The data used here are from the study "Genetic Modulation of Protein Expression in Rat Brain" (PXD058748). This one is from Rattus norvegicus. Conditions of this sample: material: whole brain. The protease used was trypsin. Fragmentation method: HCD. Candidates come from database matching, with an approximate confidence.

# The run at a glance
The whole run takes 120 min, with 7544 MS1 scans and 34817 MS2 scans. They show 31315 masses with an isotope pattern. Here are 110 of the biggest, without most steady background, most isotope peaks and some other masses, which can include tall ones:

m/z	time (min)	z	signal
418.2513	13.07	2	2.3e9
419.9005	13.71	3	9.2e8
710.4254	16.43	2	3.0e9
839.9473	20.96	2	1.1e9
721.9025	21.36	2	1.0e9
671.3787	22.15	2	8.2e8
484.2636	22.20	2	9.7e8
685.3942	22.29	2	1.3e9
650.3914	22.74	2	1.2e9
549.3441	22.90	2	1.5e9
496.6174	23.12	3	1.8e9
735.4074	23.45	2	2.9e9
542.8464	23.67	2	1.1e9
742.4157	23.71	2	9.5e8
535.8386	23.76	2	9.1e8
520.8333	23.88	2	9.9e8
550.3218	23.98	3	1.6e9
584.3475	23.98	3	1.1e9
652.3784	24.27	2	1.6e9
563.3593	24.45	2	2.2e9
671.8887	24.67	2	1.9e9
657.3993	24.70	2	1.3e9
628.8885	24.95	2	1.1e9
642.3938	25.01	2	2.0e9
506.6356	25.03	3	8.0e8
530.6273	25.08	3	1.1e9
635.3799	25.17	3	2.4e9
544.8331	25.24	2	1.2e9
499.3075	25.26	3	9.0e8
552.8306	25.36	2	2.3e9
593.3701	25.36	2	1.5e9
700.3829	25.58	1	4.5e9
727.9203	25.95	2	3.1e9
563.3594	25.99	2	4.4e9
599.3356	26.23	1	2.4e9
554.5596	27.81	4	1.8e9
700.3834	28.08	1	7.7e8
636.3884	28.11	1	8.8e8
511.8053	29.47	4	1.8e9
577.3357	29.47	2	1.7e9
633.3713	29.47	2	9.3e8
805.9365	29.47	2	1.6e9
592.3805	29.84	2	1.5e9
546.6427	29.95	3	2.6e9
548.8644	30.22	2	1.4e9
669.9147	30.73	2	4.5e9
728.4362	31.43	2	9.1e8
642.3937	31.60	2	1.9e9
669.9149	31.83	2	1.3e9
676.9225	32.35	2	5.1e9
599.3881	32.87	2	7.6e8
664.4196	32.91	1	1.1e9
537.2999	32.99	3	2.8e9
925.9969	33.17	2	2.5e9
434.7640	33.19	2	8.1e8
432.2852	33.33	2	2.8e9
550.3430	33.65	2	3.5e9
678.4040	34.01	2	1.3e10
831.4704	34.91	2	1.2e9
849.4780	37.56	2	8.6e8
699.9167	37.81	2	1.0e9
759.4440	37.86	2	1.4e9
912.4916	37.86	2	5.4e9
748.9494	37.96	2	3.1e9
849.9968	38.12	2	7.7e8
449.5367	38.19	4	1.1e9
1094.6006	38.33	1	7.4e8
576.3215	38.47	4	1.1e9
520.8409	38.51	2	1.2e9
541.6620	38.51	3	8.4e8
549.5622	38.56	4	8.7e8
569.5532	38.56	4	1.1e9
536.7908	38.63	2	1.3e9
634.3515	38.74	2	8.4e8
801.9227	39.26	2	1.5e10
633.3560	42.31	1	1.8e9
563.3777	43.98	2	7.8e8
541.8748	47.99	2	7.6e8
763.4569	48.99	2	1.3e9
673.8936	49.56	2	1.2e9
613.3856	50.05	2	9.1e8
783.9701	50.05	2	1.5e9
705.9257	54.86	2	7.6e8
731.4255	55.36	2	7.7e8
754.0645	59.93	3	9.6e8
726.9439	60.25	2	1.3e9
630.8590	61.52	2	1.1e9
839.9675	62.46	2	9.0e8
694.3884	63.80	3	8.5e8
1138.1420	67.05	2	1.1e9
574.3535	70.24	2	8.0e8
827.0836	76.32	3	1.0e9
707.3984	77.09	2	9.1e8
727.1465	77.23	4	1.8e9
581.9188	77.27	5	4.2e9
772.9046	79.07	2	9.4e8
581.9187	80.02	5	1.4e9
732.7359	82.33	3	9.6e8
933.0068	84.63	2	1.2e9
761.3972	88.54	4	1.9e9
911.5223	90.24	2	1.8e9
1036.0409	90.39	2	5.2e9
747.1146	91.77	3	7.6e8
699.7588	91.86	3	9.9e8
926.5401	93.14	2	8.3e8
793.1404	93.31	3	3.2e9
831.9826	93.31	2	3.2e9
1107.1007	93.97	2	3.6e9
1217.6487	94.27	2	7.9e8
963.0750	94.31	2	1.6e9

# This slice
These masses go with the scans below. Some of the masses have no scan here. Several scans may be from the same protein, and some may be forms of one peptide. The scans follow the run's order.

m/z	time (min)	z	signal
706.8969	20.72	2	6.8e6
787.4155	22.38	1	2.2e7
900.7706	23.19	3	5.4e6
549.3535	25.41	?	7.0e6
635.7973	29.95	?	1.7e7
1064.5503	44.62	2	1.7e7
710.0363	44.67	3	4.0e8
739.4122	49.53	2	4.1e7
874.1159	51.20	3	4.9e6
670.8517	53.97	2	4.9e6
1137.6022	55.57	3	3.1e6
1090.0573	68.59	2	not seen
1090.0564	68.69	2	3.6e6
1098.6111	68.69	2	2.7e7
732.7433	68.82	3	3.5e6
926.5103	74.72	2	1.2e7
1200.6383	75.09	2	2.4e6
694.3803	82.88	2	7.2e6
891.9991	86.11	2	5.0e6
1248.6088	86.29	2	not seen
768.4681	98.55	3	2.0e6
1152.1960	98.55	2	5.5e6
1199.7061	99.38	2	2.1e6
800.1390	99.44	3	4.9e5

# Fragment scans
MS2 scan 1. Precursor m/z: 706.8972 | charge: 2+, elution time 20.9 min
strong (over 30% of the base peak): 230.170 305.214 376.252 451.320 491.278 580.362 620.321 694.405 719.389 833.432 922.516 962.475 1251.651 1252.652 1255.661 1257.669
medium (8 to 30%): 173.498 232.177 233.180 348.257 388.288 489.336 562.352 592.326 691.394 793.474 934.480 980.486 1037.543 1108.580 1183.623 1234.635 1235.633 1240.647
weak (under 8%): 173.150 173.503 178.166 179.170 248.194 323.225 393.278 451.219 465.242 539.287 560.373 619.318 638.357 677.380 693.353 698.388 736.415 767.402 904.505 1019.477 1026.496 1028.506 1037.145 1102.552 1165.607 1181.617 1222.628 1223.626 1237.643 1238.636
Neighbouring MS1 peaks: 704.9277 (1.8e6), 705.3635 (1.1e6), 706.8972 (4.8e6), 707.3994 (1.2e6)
Top candidate: [+304.2071]-ADEVNEK[+304.2071]
P(correct): 0.99
Protein: Caveolin-1 (Cav1, P41350)
Fragment assignments: 620.321 b3 | 451.320 y1 | 491.278 b2 | 376.252 b1 | 694.405 y3 | 719.389 b4 | 305.214 tag ion | 833.432 b5 | 962.475 b6 | 580.362 y2 | 922.516 y5 | 348.257 a1 | 793.474 y4 | 1037.543 y6 | 691.394 a4 | 592.326 a3 | 562.352 y2-H2O | 934.480 a6 | 698.388 prec-NH3^2+ | 904.505 y5-H2O | 677.380 y3-NH3

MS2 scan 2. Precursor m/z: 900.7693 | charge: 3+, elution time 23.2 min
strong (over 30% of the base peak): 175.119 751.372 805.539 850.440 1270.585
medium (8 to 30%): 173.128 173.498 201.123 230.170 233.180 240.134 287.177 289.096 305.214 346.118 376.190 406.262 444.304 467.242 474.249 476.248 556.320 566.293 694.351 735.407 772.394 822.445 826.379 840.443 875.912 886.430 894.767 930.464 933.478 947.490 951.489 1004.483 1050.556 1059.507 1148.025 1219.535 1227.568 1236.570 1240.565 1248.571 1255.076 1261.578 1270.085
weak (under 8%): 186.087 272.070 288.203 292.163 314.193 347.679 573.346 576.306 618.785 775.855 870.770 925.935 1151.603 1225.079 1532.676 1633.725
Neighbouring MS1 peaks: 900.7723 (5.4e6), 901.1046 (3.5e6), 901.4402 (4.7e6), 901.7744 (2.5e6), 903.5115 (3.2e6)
Top candidate: [+304.2071]-TC[+57.0215]QGVTVTGQQC[+57.0215]EGTSEEIRR
P(correct): 0.99
Protein: Adhesion G protein-coupled receptor B3 (Adgrb3, D4A831)
Fragment assignments: 175.119 y1 | 751.372 b4 | 850.440 b5 | 474.249 y8^2+ | 951.489 b6 | 406.262 b1 | 694.351 b3 | 933.478 b6-H2O | 1236.570 y10 | 930.464 y8-NH3 | 566.293 b2 | 444.304 y3 | 822.445 a5 | 947.490 y8 | 289.096 internal C[+57.0215]Q | 201.123 internal VT | 305.214 tag ion | 1148.025 y20^2+ | 287.177 y4^2+ | 1059.507 y9-NH3 | 1219.535 y10-NH3 | 772.394 y6-NH3 | 1050.556 b7 | 894.767 prec-H2O^3+ | 173.128 internal VT-CO | 556.320 y4-NH3 | 346.118 internal C[+57.0215]QG | 1255.076 b20-NH3^2+ | 1151.603 b8 | 925.935 y16^2+ | 1532.676 y13-NH3 | 573.346 y4 | 186.087 internal QG | 1633.725 y14-NH3 | 618.785 y10^2+ | 314.193 y2-NH3

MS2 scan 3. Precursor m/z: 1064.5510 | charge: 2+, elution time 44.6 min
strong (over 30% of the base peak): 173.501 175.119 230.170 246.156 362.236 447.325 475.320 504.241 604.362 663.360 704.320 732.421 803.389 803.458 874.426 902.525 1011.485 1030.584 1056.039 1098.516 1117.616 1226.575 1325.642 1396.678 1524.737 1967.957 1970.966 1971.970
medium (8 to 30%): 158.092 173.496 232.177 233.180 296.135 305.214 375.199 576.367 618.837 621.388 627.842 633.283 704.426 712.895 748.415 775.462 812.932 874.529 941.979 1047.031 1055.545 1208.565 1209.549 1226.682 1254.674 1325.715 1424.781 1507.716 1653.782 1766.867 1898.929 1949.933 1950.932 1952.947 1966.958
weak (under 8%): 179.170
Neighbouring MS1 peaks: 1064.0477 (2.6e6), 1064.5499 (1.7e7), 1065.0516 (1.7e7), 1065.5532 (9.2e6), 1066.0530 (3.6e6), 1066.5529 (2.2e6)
Top candidate: [+304.2071]-GIEQAVQSHAVAEEEAR
P(correct): 0.99
Protein: MICOS complex subunit Mic60 (Immt, Q3KR86)
Fragment assignments: 803.458 b5 | 362.236 b1 | 246.156 y2 | 732.421 b4 | 604.362 b3 | 475.320 b2 | 1226.575 y11 | 1056.039 prec-NH3^2+ | 704.320 y6 | 874.426 y8 | 1098.516 y10 | 175.119 y1 | 902.525 b6 | 504.241 y4 | 1524.737 y14 | 447.325 a2 | 1011.485 y9 | 1325.642 y12 | 1030.584 b7 | 663.360 b10^2+ | 1396.678 y13 | 803.389 y7 | 1117.616 b8 | 712.895 b11^2+ | 1055.545 prec-H2O^2+ | 375.199 y3 | 305.214 tag ion | 1653.782 y15 | 704.426 a4 | 633.283 y5 | 576.367 a3 | 812.932 b13^2+ | 1254.674 b9 | 874.529 a6 | 1507.716 y14-NH3 | 1325.715 b10 | 748.415 b12^2+ | 296.135 internal SHA | 1209.549 y11-NH3 | 1424.781 b11 | 775.462 a5 | 627.842 b9^2+ | 1226.682 a9 | 618.837 b9-H2O^2+ | 1208.565 y11-H2O | 941.979 b15^2+ | 1766.867 y16 | 158.092 y1-NH3

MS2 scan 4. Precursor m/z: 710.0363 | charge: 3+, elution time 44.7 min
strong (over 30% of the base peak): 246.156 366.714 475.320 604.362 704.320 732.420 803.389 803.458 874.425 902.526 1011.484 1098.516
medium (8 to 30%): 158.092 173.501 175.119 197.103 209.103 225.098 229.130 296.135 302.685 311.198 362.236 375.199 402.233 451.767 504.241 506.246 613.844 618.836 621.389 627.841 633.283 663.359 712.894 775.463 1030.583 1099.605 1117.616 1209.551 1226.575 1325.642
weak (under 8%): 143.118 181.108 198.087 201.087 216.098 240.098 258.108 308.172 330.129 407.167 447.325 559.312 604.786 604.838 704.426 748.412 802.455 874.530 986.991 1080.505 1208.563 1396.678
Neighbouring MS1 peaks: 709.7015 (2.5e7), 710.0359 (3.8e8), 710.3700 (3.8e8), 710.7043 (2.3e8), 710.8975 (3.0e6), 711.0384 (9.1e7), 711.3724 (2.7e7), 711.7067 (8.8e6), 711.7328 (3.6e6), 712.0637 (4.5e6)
The same neutral mass as scan 3, in a different charge state and at about the same time. Shared peaks include scan 3's y6, y7, y8, y9, y10, y11, y12 and y13.
Top candidate: [+304.2071]-GIEQAVQSHAVAEEEAR
P(correct): 0.99
Protein: MICOS complex subunit Mic60 (Immt, Q3KR86)
Fragment assignments: 874.425 y8 | 803.458 b5 | 803.389 y7 | 475.320 b2 | 732.420 b4 | 246.156 y2 | 604.362 b3 | 704.320 y6 | 902.526 b6 | 1098.516 y10 | 1011.484 y9 | 1226.575 y11 | 175.119 y1 | 663.359 b10^2+ | 504.241 y4 | 1030.583 b7 | 362.236 b1 | 506.246 y9^2+ | 1117.616 b8 | 209.103 internal HA | 375.199 y3 | 633.283 y5 | 225.098 internal SH | 627.841 b9^2+ | 618.836 b9-H2O^2+ | 1325.642 y12 | 296.135 internal SHA | 197.103 internal SH-CO | 1209.551 y11-NH3 | 775.463 a5 | 1099.605 b8-H2O | 158.092 y1-NH3 | 712.894 b11^2+ | 229.130 y2-NH3 | 258.108 internal EQ | 240.098 internal EQ-H2O | 874.530 a6 | 1396.678 y13 | 1208.563 y11-H2O | 201.087 internal AE | 447.325 a2 | 748.412 b12^2+ | 198.087 internal QS-H2O | 704.426 a4 | 308.172 internal HAV | 1080.505 y10-H2O | 330.129 internal AEE | 181.108 internal HA-CO | 216.098 internal QS | 604.786 y11-H2O^2+

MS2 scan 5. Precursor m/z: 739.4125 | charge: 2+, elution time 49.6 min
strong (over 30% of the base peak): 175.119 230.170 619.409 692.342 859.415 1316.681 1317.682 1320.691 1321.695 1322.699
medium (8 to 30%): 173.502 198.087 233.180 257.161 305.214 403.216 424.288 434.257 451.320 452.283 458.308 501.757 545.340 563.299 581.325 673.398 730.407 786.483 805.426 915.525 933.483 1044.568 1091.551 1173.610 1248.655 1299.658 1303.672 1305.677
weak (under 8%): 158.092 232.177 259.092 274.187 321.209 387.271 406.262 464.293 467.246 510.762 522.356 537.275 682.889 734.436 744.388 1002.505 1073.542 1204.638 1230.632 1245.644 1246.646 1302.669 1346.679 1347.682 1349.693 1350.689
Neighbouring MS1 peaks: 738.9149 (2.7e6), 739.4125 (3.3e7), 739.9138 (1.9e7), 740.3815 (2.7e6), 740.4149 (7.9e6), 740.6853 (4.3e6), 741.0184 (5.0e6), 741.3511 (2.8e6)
Top candidate: [+304.2071]-EEELQSALVR
P(correct): 0.99
Protein: Myosin heavy chain 14 (Myh14, A0A8I6A9A3)
Fragment assignments: 175.119 y1 | 692.342 b3 | 786.483 y7 | 1044.568 y9 | 305.214 tag ion | 805.426 b4 | 915.525 y8 | 434.257 b1 | 257.161 y2-NH3 | 563.299 b2 | 933.483 b5 | 458.308 y4 | 730.407 prec-H2O^2+ | 1091.551 b7 | 673.398 y6 | 545.340 y5 | 1073.542 b7-H2O | 387.271 y3 | 1204.638 b8 | 158.092 y1-NH3 | 1002.505 b6-H2O | 274.187 y2 | 406.262 a1

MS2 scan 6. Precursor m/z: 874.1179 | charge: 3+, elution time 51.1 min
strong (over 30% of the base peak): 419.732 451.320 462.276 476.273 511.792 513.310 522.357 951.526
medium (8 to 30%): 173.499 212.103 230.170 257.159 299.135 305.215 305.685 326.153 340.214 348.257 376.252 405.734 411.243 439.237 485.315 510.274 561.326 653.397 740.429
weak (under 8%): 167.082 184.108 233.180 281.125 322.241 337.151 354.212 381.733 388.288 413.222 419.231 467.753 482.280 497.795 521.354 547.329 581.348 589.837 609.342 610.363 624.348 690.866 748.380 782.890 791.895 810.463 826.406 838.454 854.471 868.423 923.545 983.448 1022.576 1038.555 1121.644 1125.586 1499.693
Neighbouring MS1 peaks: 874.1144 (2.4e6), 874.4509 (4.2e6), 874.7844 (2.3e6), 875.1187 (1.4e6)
Top candidate: [+304.2071]-AHPPMIAVGSDDSSPNSMAK[+304.2071]
P(correct): 0.99
Protein: Nucleoporin SEH1 (rCG_46902, A6IXW2)
Fragment assignments: 513.310 b2 | 511.792 b7^2+ | 522.357 y2 | 419.732 b5^2+ | 476.273 b6^2+ | 451.320 y1 | 376.252 b1 | 740.429 y4 | 653.397 y3 | 485.315 a2 | 305.685 b3^2+ | 510.274 internal PPMIA | 212.103 internal PN | 561.326 b8^2+ | 439.237 internal PPMI | 305.215 tag ion | 299.135 internal SPN | 257.159 b2^2+ | 326.153 internal PPM | 348.257 a1 | 748.380 b12^2+ | 1022.576 b7 | 609.342 internal PPMIAV | 854.471 y5 | 826.406 b14-H2O^2+ | 782.890 b13-H2O^2+ | 589.837 b9^2+ | 690.866 b11^2+ | 838.454 b5 | 281.125 internal SPN-H2O | 354.212 b4^2+ | 1038.555 y7 | 610.363 b3 | 413.222 internal PMIA | 1121.644 b8 | 184.108 internal PN-CO | 624.348 b10-H2O^2+ | 791.895 b13^2+ | 1125.586 y8 | 467.753 y6-NH3^2+ | 810.463 a5 | 1499.693 y12

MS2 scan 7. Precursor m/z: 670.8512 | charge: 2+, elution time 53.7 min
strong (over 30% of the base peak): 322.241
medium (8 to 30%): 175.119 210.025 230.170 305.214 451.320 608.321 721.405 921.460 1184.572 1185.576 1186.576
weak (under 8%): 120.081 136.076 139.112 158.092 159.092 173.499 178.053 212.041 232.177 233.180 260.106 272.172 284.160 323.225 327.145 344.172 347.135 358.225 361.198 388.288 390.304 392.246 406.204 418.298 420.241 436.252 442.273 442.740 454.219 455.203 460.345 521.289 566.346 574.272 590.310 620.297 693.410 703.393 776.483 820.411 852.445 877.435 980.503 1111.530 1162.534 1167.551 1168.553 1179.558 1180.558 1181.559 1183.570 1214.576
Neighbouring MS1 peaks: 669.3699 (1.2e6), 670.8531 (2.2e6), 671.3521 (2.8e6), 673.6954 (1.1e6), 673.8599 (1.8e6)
Top candidate: [+304.2071]-DTSIMQWR
P(correct): 0.99
Protein: Echinoderm microtubule-associated protein-like 1 (Eml1, Q4V8C3)
Fragment assignments: 921.460 y7 | 175.119 y1 | 305.214 tag ion | 721.405 b4 | 608.321 b3 | 852.445 b5 | 159.092 immonium W | 420.241 b1 | 158.092 y1-NH3 | 344.172 y2-NH3 | 980.503 b6 | 361.198 y2 | 693.410 a4 | 620.297 y4 | 820.411 y6 | 590.310 b3-H2O | 392.246 a1 | 521.289 b2 | 703.393 b4-H2O

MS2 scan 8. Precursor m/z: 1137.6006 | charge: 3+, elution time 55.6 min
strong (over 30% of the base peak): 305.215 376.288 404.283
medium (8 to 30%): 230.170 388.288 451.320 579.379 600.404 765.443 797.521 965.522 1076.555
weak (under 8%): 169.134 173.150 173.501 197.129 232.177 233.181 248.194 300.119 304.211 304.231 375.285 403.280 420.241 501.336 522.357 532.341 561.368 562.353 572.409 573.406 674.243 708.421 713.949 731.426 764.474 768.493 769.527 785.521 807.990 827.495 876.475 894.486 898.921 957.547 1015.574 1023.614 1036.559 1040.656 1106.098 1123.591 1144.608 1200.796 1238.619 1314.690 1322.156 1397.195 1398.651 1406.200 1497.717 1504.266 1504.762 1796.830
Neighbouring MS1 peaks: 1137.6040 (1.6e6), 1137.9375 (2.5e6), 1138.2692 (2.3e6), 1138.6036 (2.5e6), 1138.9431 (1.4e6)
Top candidate: [+304.2071]-VPVPAK[+304.2071]PETSPSDVC[+57.0215]DSAAEGEQK[+304.2071]
P(correct): 0.99
Protein: Jouberin (Ahi1, Q6DTM3)
Fragment assignments: 404.283 b1 | 376.288 a1 | 305.215 tag ion | 600.404 b3 | 451.320 y1 | 765.443 y4 | 797.521 internal PVPAK[+304.2071] | 579.379 y2 | 965.522 y6 | 1123.591 y8 | 572.409 a3 | 894.486 y5 | 957.547 b13^2+ | 501.336 b2 | 708.421 y3 | 1406.200 y21^2+ | 562.353 y2-NH3 | 1036.559 y7 | 1398.651 y10 | 807.990 b10^2+ | 1200.796 b6 | 1504.762 y23^2+ isotope | 713.949 b8^2+ | 764.474 b9^2+ | 827.495 internal PAK[+304.2071]PE | 1497.717 y11 | 1238.619 y9 | 1796.830 y14 | 197.129 internal PV | 169.134 internal PV-CO | 300.119 internal PSD | 768.493 b5 | 674.243 internal PSDVC[+57.0215]D | 898.921 y14^2+ | 1322.156 y19^2+ | 876.475 y5-H2O | 1144.608 b16^2+ | 561.368 y2-H2O | 1397.195 y21-H2O^2+ | 1504.266 y23^2+

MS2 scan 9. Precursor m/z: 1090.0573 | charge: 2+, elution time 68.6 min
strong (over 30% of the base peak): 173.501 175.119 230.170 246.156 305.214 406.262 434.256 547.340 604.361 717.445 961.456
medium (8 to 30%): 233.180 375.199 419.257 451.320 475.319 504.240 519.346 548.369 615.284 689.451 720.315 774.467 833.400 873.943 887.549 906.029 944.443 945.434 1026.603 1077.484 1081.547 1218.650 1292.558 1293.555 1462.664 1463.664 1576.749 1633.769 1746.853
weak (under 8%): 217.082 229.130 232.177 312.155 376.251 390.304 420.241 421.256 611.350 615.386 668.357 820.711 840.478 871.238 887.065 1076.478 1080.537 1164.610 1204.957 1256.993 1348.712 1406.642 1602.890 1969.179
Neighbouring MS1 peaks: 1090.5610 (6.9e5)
Top candidate: [+304.2071]-ELGLGLSEDQISEEEAR
P(correct): 0.99
Protein: Vezatin (Vezt, Q5XI52)
Fragment assignments: 434.256 b1 | 961.456 y8 | 305.214 tag ion | 175.119 y1 | 246.156 y2 | 604.361 b3 | 547.340 b2 | 717.445 b4 | 406.262 a1 | 375.199 y3 | 774.467 b5 | 504.240 y4 | 1081.547 prec-NH3^2+ | 887.549 b6 | 1463.664 y13 isotope | 1462.664 y13 | 689.451 a4 | 720.315 y6 | 833.400 y7 | 519.346 a2 | 1218.650 b9 | 1292.558 y11 | 1076.478 y9 | 229.130 y2-NH3 | 217.082 internal SE

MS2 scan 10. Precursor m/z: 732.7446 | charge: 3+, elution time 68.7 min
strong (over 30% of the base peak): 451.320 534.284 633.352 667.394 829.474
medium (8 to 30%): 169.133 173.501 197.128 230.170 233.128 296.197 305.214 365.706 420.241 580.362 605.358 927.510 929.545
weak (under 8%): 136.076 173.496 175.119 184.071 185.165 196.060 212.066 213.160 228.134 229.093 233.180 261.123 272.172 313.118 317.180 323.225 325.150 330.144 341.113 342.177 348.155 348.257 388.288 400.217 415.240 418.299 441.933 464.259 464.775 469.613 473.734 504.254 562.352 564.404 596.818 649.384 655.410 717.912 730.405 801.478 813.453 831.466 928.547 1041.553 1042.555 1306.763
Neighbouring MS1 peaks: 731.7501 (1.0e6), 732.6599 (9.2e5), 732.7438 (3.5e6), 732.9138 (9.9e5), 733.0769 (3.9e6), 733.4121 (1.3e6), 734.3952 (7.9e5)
Top candidate: [+304.2071]-DNVPVVLNNPYSEK[+304.2071]
P(correct): 0.99
Protein: Nitric oxide synthase 1 (Nos1, D3ZEW7)
Fragment assignments: 633.352 b3 | 451.320 y1 | 534.284 b2 | 667.394 y3 | 829.474 b5 | 927.510 y5 | 605.358 a3 | 233.128 internal PY-CO | 197.128 internal VP | 580.362 y2 | 305.214 tag ion | 420.241 b1 | 296.197 internal VPV | 169.133 internal VP-CO | 801.478 a5 | 136.076 immonium Y | 261.123 internal PY | 464.259 y5^2+ | 228.134 internal LN | 730.405 b4 | 928.547 b6 | 562.352 y2-H2O | 649.384 y3-H2O | 185.165 internal VL-CO | 229.093 internal NN | 330.144 internal PYS-H2O | 348.155 internal PYS | 1042.555 y6 isotope | 342.177 internal LNN | 213.160 internal VL | 1041.553 y6

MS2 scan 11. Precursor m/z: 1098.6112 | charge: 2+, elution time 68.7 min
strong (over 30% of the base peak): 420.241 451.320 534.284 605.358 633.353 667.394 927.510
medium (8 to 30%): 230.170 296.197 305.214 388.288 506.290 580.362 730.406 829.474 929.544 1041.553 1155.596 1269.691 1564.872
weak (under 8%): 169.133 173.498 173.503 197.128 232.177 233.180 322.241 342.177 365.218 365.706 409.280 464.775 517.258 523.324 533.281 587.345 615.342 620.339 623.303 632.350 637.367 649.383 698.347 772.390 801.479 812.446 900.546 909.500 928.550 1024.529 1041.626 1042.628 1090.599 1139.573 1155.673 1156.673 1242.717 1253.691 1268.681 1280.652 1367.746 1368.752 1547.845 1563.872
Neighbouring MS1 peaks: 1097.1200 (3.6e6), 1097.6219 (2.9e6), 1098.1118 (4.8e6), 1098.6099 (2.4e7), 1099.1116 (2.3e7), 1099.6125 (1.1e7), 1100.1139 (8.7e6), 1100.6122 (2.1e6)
Same neutral mass as scan 10, at another charge and at about the same time. The peaks in common include scan 10's b4, b5, b6, y1, y2, y3, y5 and y6.
Top candidate: [+304.2071]-DNVPVVLNNPYSEK[+304.2071]
P(correct): 0.99
Protein: Nitric oxide synthase 1 (Nos1, D3ZEW7)
Fragment assignments: 633.353 b3 | 534.284 b2 | 605.358 a3 | 927.510 y5 | 451.320 y1 | 420.241 b1 | 667.394 y3 | 829.474 b5 | 580.362 y2 | 305.214 tag ion | 730.406 b4 | 1041.553 y6 | 506.290 a2 | 1269.691 y8 isotope | 296.197 internal VPV | 1155.596 y7 | 928.550 b6 | 1042.628 b7 isotope | 801.479 a5 | 1041.626 b7 | 1268.681 y8 | 197.128 internal VP | 169.133 internal VP-CO | 900.546 a6 | 1156.673 b8 isotope | 637.367 internal PVVLNN | 615.342 b3-H2O | 1155.673 b8 | 1563.872 y11 | 523.324 internal PVVLN | 909.500 y5-H2O | 517.258 b2-NH3 | 1024.529 y6-NH3 | 409.280 internal PVVL | 1367.746 y9 | 649.383 y3-H2O | 812.446 b5-NH3 | 342.177 internal LNN

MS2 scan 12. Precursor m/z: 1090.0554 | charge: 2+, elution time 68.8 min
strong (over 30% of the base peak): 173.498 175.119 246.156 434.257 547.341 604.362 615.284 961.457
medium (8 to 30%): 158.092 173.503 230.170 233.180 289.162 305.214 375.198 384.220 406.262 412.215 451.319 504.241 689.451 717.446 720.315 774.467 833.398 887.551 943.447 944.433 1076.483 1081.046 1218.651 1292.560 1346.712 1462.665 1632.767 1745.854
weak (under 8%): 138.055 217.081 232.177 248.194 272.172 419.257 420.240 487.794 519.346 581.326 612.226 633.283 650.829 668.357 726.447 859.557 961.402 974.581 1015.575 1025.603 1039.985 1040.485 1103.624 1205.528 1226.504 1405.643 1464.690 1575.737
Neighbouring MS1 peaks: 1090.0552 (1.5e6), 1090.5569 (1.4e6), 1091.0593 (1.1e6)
The same precursor as scan 9 and at about the same time. Shared peaks include that scan's y3, y4, y6, y7, y8, y9, y11 and y13.
Top candidate: [+304.2071]-ELGLGLSEDQISEEEAR
P(correct): 0.99
Protein: Vezatin (Vezt, Q5XI52)
Fragment assignments: 434.257 b1 | 961.457 y8 | 246.156 y2 | 604.362 b3 | 175.119 y1 | 547.341 b2 | 717.446 b4 | 504.241 y4 | 1462.665 y13 | 774.467 b5 | 1076.483 y9 | 406.262 a1 | 375.198 y3 | 305.214 tag ion | 720.315 y6 | 1218.651 b9 | 887.551 b6 | 1292.560 y11 | 1632.767 y15 | 1745.854 y16 | 833.398 y7 | 689.451 a4 | 944.433 y8-NH3 | 158.092 y1-NH3 | 1346.712 b10 | 943.447 y8-H2O | 1081.046 prec-H2O^2+ | 974.581 b7 | 1405.643 y12 | 519.346 a2 | 859.557 a6 | 217.081 internal SE | 633.283 y5 | 1205.528 y10 | 1575.737 y14 | 1103.624 b8

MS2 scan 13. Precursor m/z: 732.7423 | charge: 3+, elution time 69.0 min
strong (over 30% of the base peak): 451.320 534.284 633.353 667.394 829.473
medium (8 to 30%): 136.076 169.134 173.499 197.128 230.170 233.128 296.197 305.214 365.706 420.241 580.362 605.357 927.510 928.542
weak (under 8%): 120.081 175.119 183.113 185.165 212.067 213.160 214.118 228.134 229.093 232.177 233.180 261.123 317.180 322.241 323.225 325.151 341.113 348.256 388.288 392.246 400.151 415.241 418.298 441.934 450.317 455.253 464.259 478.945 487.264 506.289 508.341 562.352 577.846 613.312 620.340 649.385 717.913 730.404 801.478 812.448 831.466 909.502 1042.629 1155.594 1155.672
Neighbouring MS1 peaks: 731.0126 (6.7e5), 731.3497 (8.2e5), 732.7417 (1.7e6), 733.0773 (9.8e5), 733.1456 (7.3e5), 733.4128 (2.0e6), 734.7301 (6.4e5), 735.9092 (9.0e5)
The same neutral mass as scan 11, at another charge and at about the same time. Shared peaks include that scan's b5, b6, b8, y1, y2, y3, y5 and y7.
Top candidate: [+304.2071]-DNVPVVLNNPYSEK[+304.2071]
P(correct): 0.99
Protein: Nitric oxide synthase 1 (Nos1, D3ZEW7)
Fragment assignments: 633.353 b3 | 451.320 y1 | 829.473 b5 | 534.284 b2 | 667.394 y3 | 927.510 y5 | 605.357 a3 | 305.214 tag ion | 928.542 b6 | 197.128 internal VP | 233.128 internal PY-CO | 580.362 y2 | 420.241 b1 | 169.134 internal VP-CO | 296.197 internal VPV | 136.076 immonium Y | 261.123 internal PY | 464.259 y5^2+ | 228.134 internal LN | 801.478 a5 | 730.404 b4 | 185.165 internal VL-CO | 649.385 y3-H2O | 214.118 internal NV | 229.093 internal NN | 562.352 y2-H2O | 506.289 a2 | 392.246 a1 | 1155.594 y7 | 909.502 y5-H2O | 1155.672 b8 | 455.253 y5-H2O^2+ | 812.448 b5-NH3 | 213.160 internal VL

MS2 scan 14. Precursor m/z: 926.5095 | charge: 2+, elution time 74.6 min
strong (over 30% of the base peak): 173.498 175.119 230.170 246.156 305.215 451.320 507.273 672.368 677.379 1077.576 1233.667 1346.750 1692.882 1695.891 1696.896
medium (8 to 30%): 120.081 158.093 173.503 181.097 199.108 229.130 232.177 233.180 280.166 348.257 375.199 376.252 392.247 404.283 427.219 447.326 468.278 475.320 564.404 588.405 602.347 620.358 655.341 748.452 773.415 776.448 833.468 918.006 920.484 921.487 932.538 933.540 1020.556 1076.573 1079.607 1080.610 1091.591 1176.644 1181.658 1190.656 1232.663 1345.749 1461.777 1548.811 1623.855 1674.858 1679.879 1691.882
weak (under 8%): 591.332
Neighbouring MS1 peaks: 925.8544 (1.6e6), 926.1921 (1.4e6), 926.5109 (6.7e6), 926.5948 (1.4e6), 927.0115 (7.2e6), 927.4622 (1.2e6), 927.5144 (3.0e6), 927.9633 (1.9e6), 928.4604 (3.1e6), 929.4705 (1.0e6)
Top candidate: [+304.2071]-SDLGVGVFTPTVEAR
P(correct): 0.99
Protein: Receptor-type tyrosine-protein phosphatase F (Q4JFC6)
Fragment assignments: 507.273 b2 | 246.156 y2 | 175.119 y1 | 305.215 tag ion | 677.379 b4 | 672.368 y6 | 833.468 b6 | 392.247 b1 | 776.448 b5 | 1345.749 y13 | 933.540 b7 isotope | 932.538 b7 | 1076.573 y10 | 620.358 b3 | 918.006 prec-NH3^2+ | 120.081 immonium F | 181.097 internal TP-H2O | 920.484 y8 | 1232.663 y12 | 199.108 internal TP | 655.341 y6-NH3 | 375.199 y3 | 158.093 y1-NH3 | 427.219 internal PTVE | 748.452 a5 | 773.415 y7 | 602.347 b3-H2O | 1079.607 b8 | 229.130 y2-NH3

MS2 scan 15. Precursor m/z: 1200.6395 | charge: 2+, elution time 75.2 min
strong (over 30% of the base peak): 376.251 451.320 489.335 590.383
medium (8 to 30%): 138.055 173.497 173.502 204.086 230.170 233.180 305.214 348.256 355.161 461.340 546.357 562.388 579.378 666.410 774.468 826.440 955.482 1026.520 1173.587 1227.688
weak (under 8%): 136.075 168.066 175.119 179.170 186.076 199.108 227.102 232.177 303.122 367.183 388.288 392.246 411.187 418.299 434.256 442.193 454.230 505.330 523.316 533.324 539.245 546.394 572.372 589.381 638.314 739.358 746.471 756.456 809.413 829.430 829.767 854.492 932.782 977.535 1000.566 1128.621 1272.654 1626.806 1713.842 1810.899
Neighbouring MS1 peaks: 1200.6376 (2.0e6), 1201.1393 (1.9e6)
Top candidate: [+304.2071]-AITPSPEQVFAEC[+57.0215]SQK[+304.2071]
P(correct): 0.99
Protein: Zinc finger ZZ-type and EF-hand domain containing 1 (Zzef1, D3ZG78)
Fragment assignments: 376.251 b1 | 590.383 b3 | 489.335 b2 | 451.320 y1 | 348.256 a1 | 305.214 tag ion | 1173.587 y7 | 774.468 b5 | 826.440 y4 | 955.482 y5 | 666.410 y3 | 1026.520 y6 | 355.161 internal PEQ | 461.340 a2 | 562.388 a3 | 579.378 y2 | 1227.688 b9 | 572.372 b3-H2O | 1128.621 b8 | 1810.899 y13 | 1272.654 y8 | 638.314 internal PSPEQV | 454.230 internal PEQV | 746.471 a5 | 539.245 internal PSPEQ | 1626.806 y11 | 756.456 b5-H2O | 1000.566 b7 | 411.187 internal PSPE | 809.413 y4-NH3 | 1713.842 y12 | 442.193 internal SPEQ | 199.108 internal TP | 227.102 internal PE

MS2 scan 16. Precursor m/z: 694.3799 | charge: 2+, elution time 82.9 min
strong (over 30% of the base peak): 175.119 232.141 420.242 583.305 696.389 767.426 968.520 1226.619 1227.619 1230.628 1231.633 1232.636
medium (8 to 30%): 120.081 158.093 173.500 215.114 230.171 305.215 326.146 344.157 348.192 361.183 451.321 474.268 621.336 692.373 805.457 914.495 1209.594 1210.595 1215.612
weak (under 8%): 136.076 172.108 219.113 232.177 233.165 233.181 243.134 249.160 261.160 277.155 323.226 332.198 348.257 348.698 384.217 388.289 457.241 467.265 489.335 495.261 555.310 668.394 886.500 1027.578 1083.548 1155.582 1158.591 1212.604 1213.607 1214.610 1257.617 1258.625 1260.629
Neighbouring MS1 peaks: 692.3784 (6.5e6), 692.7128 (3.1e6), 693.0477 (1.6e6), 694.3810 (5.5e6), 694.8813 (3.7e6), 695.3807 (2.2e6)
Top candidate: [+304.2071]-DYIAFIEGR
P(correct): 0.99
Protein: Membrane-bound glycerophospholipid O-acyltransferase 2 (Mboat2, Q3T1J2)
Fragment assignments: 968.520 y8 | 232.141 y2 | 767.426 b4 | 420.242 b1 | 175.119 y1 | 583.305 b2 | 696.389 b3 | 914.495 b5 | 120.081 immonium F | 692.373 y6 | 158.093 y1-NH3 | 621.336 y5 | 474.268 y4 | 215.114 y2-NH3 | 361.183 y3 | 305.215 tag ion | 805.457 y7 | 344.157 y3-NH3 | 348.192 internal YIA | 261.160 internal FI | 668.394 a3 | 332.198 internal IAF | 233.165 internal FI-CO | 495.261 internal YIAF | 249.160 internal YI-CO | 219.113 internal AF | 136.076 immonium Y | 457.241 y4-NH3 | 277.155 internal YI | 886.500 a5 | 1027.578 b6 | 243.134 internal IE | 555.310 a2

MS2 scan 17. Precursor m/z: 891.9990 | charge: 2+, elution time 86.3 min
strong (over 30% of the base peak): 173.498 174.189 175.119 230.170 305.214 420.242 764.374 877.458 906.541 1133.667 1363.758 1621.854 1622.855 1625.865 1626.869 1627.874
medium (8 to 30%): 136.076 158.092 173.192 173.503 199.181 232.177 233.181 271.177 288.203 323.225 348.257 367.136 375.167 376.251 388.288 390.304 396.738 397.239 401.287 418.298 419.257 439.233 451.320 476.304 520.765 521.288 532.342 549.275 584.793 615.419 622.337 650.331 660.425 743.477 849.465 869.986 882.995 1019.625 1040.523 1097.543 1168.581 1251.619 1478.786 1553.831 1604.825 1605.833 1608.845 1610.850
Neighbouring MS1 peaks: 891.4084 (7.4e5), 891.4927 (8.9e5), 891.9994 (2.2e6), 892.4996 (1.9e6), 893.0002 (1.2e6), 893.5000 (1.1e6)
Top candidate: [+304.2071]-DTENIYGATLLLR
P(correct): 0.99
Protein: Zinc finger ZZ-type and EF-hand domain containing 1 (Zzef1, D3ZG78)
Fragment assignments: 1363.758 y12 | 175.119 y1 | 877.458 b5 | 764.374 b4 | 420.242 b1 | 305.214 tag ion | 1133.667 y10 | 906.541 y8 | 650.331 b3 | 743.477 y7 | 136.076 immonium Y | 1040.523 b6 | 882.995 prec-H2O^2+ | 1019.625 y9 | 521.288 b2 | 158.092 y1-NH3 | 401.287 y3 | 271.177 y2-NH3 | 1097.543 b7 | 1251.619 b9-H2O | 849.465 a5 | 622.337 a3 | 615.419 y5 | 288.203 y2 | 1168.581 b8

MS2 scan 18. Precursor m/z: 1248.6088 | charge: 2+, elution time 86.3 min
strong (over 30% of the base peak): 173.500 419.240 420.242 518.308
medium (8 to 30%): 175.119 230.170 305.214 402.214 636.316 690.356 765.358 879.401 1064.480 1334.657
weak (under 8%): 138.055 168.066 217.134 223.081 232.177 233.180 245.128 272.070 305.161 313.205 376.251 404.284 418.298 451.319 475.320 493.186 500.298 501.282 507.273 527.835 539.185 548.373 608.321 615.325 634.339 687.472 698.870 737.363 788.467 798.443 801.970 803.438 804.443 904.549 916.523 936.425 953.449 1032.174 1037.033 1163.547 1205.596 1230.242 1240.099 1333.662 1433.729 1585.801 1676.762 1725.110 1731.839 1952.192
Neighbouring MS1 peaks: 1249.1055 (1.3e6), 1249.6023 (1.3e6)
Top candidate: [+304.2071]-DSEENGQVQC[+57.0215]ELLGDVPFR
P(correct): 0.99
Protein: Protocadherin 10 (Pcdh10, D3ZRX7)
Fragment assignments: 518.308 y4 | 420.242 b1 | 419.240 y3 | 175.119 y1 | 402.214 y3-NH3 | 1064.480 b7 | 765.358 b4 | 305.214 tag ion | 636.316 b3 | 690.356 y6 | 879.401 b5 | 916.523 y8 | 1240.099 prec-NH3^2+ | 1163.547 b8 | 608.321 a3 | 507.273 b2 | 305.161 y2-NH3 | 1205.596 y10 | 501.282 y4-NH3 | 1333.662 y11 | 936.425 b6 | 615.325 y5-H2O | 737.363 a4 | 217.134 internal PF-CO | 1731.839 y15 | 803.438 y7 | 245.128 internal PF | 500.298 y4-H2O

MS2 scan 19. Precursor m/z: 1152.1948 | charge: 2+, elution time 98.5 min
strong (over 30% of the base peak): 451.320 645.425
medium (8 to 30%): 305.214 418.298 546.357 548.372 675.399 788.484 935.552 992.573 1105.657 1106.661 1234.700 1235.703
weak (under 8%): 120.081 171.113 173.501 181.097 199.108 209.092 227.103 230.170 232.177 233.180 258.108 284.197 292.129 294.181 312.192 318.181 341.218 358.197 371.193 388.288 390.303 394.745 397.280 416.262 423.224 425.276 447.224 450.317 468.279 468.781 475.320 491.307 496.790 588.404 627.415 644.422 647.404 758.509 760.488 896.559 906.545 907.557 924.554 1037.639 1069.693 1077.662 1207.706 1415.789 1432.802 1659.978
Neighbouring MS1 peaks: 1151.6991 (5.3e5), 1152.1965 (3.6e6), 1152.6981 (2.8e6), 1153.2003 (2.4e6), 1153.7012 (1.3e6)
Top candidate: [+304.2071]-LQELFGLEPTIIPPK[+304.2071]
P(correct): 0.99
Protein: Bridge-like lipid transfer protein family member 1 (Bltp1, F1LVK0)
Fragment assignments: 645.425 y3 | 451.320 y1 | 548.372 y2 | 675.399 b3 | 788.484 b4 | 418.298 b1 | 1235.703 b8 isotope | 1234.700 b8 | 992.573 b6 | 935.552 b5 | 1106.661 b7 isotope | 546.357 b2 | 1105.657 b7 | 305.214 tag ion | 390.303 a1 | 758.509 y4 | 181.097 internal PT-H2O | 199.108 internal PT | 627.415 y3-H2O | 1077.662 a7 | 294.181 internal PTI-H2O | 907.557 a5 | 312.192 internal PTI | 760.488 a4 | 647.404 a3 | 171.113 internal GL | 120.081 immonium F | 447.224 internal ELFG | 425.276 internal PTII | 258.108 internal QE | 1432.802 b10 | 318.181 internal LFG | 371.193 internal QEL | 227.103 internal EP | 209.092 internal EP-H2O | 1069.693 y7

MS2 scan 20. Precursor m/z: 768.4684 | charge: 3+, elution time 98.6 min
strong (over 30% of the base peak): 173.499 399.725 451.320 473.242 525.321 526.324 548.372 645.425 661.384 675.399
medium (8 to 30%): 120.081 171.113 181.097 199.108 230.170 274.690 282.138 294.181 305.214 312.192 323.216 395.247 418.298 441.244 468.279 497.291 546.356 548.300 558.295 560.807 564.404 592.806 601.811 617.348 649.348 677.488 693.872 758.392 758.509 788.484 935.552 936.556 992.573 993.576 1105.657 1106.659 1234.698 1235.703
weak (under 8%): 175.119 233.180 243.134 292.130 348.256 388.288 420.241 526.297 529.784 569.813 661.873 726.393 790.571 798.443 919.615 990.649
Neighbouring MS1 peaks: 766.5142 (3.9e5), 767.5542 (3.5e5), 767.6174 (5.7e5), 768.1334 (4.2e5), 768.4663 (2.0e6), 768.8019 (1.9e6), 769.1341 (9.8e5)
Same neutral mass as scan 19, in a different charge state and at about the same time. Recurring here: scan 19's b5, b6, b7, b8, y1, y2, y3 and y4.
Top candidate: [+304.2071]-LQELFGLEPTIIPPK[+304.2071]
P(correct): 0.99
Protein: Bridge-like lipid transfer protein family member 1 (Bltp1, F1LVK0)
Fragment assignments: 451.320 y1 | 645.425 y3 | 548.372 y2 | 675.399 b3 | 993.576 b6 isotope | 788.484 b4 | 992.573 b6 | 323.216 y3^2+ | 120.081 immonium F | 274.690 y2^2+ | 305.214 tag ion | 418.298 b1 | 294.181 internal PTI-H2O | 546.356 b2 | 936.556 b5 isotope | 1234.698 b8 | 1105.657 b7 | 312.192 internal PTI | 935.552 b5 | 758.509 y4
Looks chimeric with: [+304.2071]-DGALHM[+15.9949]IGSLAEILLK[+304.2071] (3+), giving 548.300 b3 | 564.404 y2 | 661.384 b4 | 677.488 y3 | 790.571 y4 | 798.443 b5 | 919.615 y5 | 990.649 y6

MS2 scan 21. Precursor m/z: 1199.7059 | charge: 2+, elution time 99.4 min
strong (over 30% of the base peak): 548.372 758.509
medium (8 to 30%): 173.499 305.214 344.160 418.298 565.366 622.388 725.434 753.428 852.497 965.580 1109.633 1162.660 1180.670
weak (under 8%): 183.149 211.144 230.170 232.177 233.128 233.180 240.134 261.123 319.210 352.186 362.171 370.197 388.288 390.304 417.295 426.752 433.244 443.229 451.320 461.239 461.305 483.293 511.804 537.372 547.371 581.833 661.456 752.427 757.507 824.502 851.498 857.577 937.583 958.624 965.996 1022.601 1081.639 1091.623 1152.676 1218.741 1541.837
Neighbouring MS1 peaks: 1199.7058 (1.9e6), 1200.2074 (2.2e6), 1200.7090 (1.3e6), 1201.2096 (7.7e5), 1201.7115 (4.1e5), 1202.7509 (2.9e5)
Top candidate: [+304.2071]-LFGMVLGSAPYTVPLPK[+304.2071]
P(correct): 0.99
Protein: MICOS complex subunit Mic60 (Immt, Q3KR86)
Fragment assignments: 548.372 y2 | 758.509 y4 | 852.497 b5 | 753.428 b4 | 418.298 b1 | 965.580 b6 | 622.388 b3 | 1109.633 b8 | 344.160 internal PYT-H2O | 565.366 b2 | 1162.660 b9-H2O | 1180.670 b9 | 305.214 tag ion | 725.434 a4 | 1022.601 b7 | 390.304 a1 | 451.320 y1 | 1091.623 b8-H2O | 824.502 a5 | 857.577 y5 | 362.171 internal PYT | 1218.741 y8 | 261.123 internal PY | 233.128 internal PY-CO | 661.456 y3 | 1081.639 a8 | 537.372 a2 | 211.144 internal PL | 1152.676 a9 | 461.239 internal PYTV | 1541.837 b12 | 937.583 a6 | 183.149 internal PL-CO | 958.624 y6

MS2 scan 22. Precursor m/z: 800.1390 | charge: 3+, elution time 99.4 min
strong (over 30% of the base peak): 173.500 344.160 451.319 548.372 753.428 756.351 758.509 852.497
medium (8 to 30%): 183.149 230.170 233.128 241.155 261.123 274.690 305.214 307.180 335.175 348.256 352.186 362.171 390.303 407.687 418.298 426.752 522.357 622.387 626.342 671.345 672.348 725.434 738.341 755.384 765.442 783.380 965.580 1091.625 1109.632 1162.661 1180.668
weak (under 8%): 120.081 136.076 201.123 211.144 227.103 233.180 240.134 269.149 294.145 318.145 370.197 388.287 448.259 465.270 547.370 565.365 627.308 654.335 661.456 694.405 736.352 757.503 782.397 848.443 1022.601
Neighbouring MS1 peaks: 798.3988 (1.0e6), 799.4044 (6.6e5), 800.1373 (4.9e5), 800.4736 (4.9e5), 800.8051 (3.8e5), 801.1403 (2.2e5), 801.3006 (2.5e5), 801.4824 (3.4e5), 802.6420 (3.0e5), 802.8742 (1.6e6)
Same neutral mass as scan 21, at another charge and at about the same time. The peaks in common include that scan's b6, b7, b8, b9, y1, y2, y3 and y4.
Top candidate: [+304.2071]-LFGMVLGSAPYTVPLPK[+304.2071]
P(correct): 0.99
Protein: MICOS complex subunit Mic60 (Immt, Q3KR86)
Fragment assignments: 548.372 y2 | 852.497 b5 | 344.160 internal PYT-H2O | 758.509 y4 | 451.319 y1 | 753.428 b4 | 183.149 internal PL-CO | 305.214 tag ion | 1162.661 b9-H2O | 233.128 internal PY-CO | 418.298 b1 | 765.442 y12-NH3^2+ | 725.434 a4 | 622.387 b3 | 1109.632 b8 | 965.580 b6 | 274.690 y2^2+ | 1091.625 b8-H2O | 261.123 internal PY | 1180.668 b9 | 390.303 a1 | 362.171 internal PYT | 565.365 b2 | 1022.601 b7 | 211.144 internal PL | 120.081 immonium F | 661.456 y3 | 201.123 internal TV | 136.076 immonium Y

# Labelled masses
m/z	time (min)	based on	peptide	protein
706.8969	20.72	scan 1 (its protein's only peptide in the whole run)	[+304.2071]-ADEVNEK[+304.2071]	Cav1 (rests on one peptide)
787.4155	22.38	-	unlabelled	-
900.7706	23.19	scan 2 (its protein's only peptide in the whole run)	[+304.2071]-TC[+57.0215]QGVTVTGQQC[+57.0215]EGTSEEIRR	Adgrb3 (rests on one peptide)
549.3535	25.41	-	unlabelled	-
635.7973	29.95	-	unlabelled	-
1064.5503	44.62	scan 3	[+304.2071]-GIEQAVQSHAVAEEEAR	Immt
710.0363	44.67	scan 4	[+304.2071]-GIEQAVQSHAVAEEEAR	Immt
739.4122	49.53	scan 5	[+304.2071]-EEELQSALVR	Myh14
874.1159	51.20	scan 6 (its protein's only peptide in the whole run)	[+304.2071]-AHPPMIAVGSDDSSPNSMAK[+304.2071]	Nucleoporin SEH1 (A6IXW2) (rests on one peptide)
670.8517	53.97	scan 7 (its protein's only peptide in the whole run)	[+304.2071]-DTSIMQWR	Eml1 (rests on one peptide)
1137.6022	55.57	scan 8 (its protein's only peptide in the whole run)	[+304.2071]-VPVPAK[+304.2071]PETSPSDVC[+57.0215]DSAAEGEQK[+304.2071]	Ahi1 (rests on one peptide)
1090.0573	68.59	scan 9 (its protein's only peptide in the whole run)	[+304.2071]-ELGLGLSEDQISEEEAR	Vezt (rests on one peptide)
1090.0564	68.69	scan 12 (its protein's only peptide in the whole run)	[+304.2071]-ELGLGLSEDQISEEEAR	Vezt (rests on one peptide)
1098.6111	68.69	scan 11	[+304.2071]-DNVPVVLNNPYSEK[+304.2071]	Nos1
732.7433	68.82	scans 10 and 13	[+304.2071]-DNVPVVLNNPYSEK[+304.2071]	Nos1
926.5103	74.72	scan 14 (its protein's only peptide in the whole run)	[+304.2071]-SDLGVGVFTPTVEAR	Receptor-type tyrosine-protein phosphatase F (Q4JFC6) (rests on one peptide)
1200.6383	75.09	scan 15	[+304.2071]-AITPSPEQVFAEC[+57.0215]SQK[+304.2071]	Zzef1
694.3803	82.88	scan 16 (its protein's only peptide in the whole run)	[+304.2071]-DYIAFIEGR	Mboat2 (rests on one peptide)
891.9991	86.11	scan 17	[+304.2071]-DTENIYGATLLLR	Zzef1
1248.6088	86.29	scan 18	[+304.2071]-DSEENGQVQC[+57.0215]ELLGDVPFR	Pcdh10
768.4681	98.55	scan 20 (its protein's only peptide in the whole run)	[+304.2071]-LQELFGLEPTIIPPK[+304.2071]	Bltp1 (rests on one peptide)
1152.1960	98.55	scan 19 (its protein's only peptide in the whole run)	[+304.2071]-LQELFGLEPTIIPPK[+304.2071]	Bltp1 (rests on one peptide)
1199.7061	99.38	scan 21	[+304.2071]-LFGMVLGSAPYTVPLPK[+304.2071]	Immt
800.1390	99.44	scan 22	[+304.2071]-LFGMVLGSAPYTVPLPK[+304.2071]	Immt

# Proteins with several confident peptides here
- Scans 3, 4, 21 and 22: 2 peptides of MICOS complex subunit Mic60 (Immt, Q3KR86). These scans cover residues 85-101 and 500-516 of its 609 residues.
- Scans 15 and 17: 2 peptides of Zinc finger ZZ-type and EF-hand domain containing 1 (Zzef1, D3ZG78). These scans cover residues 722-734 and 2076-2091 of its 2965 residues.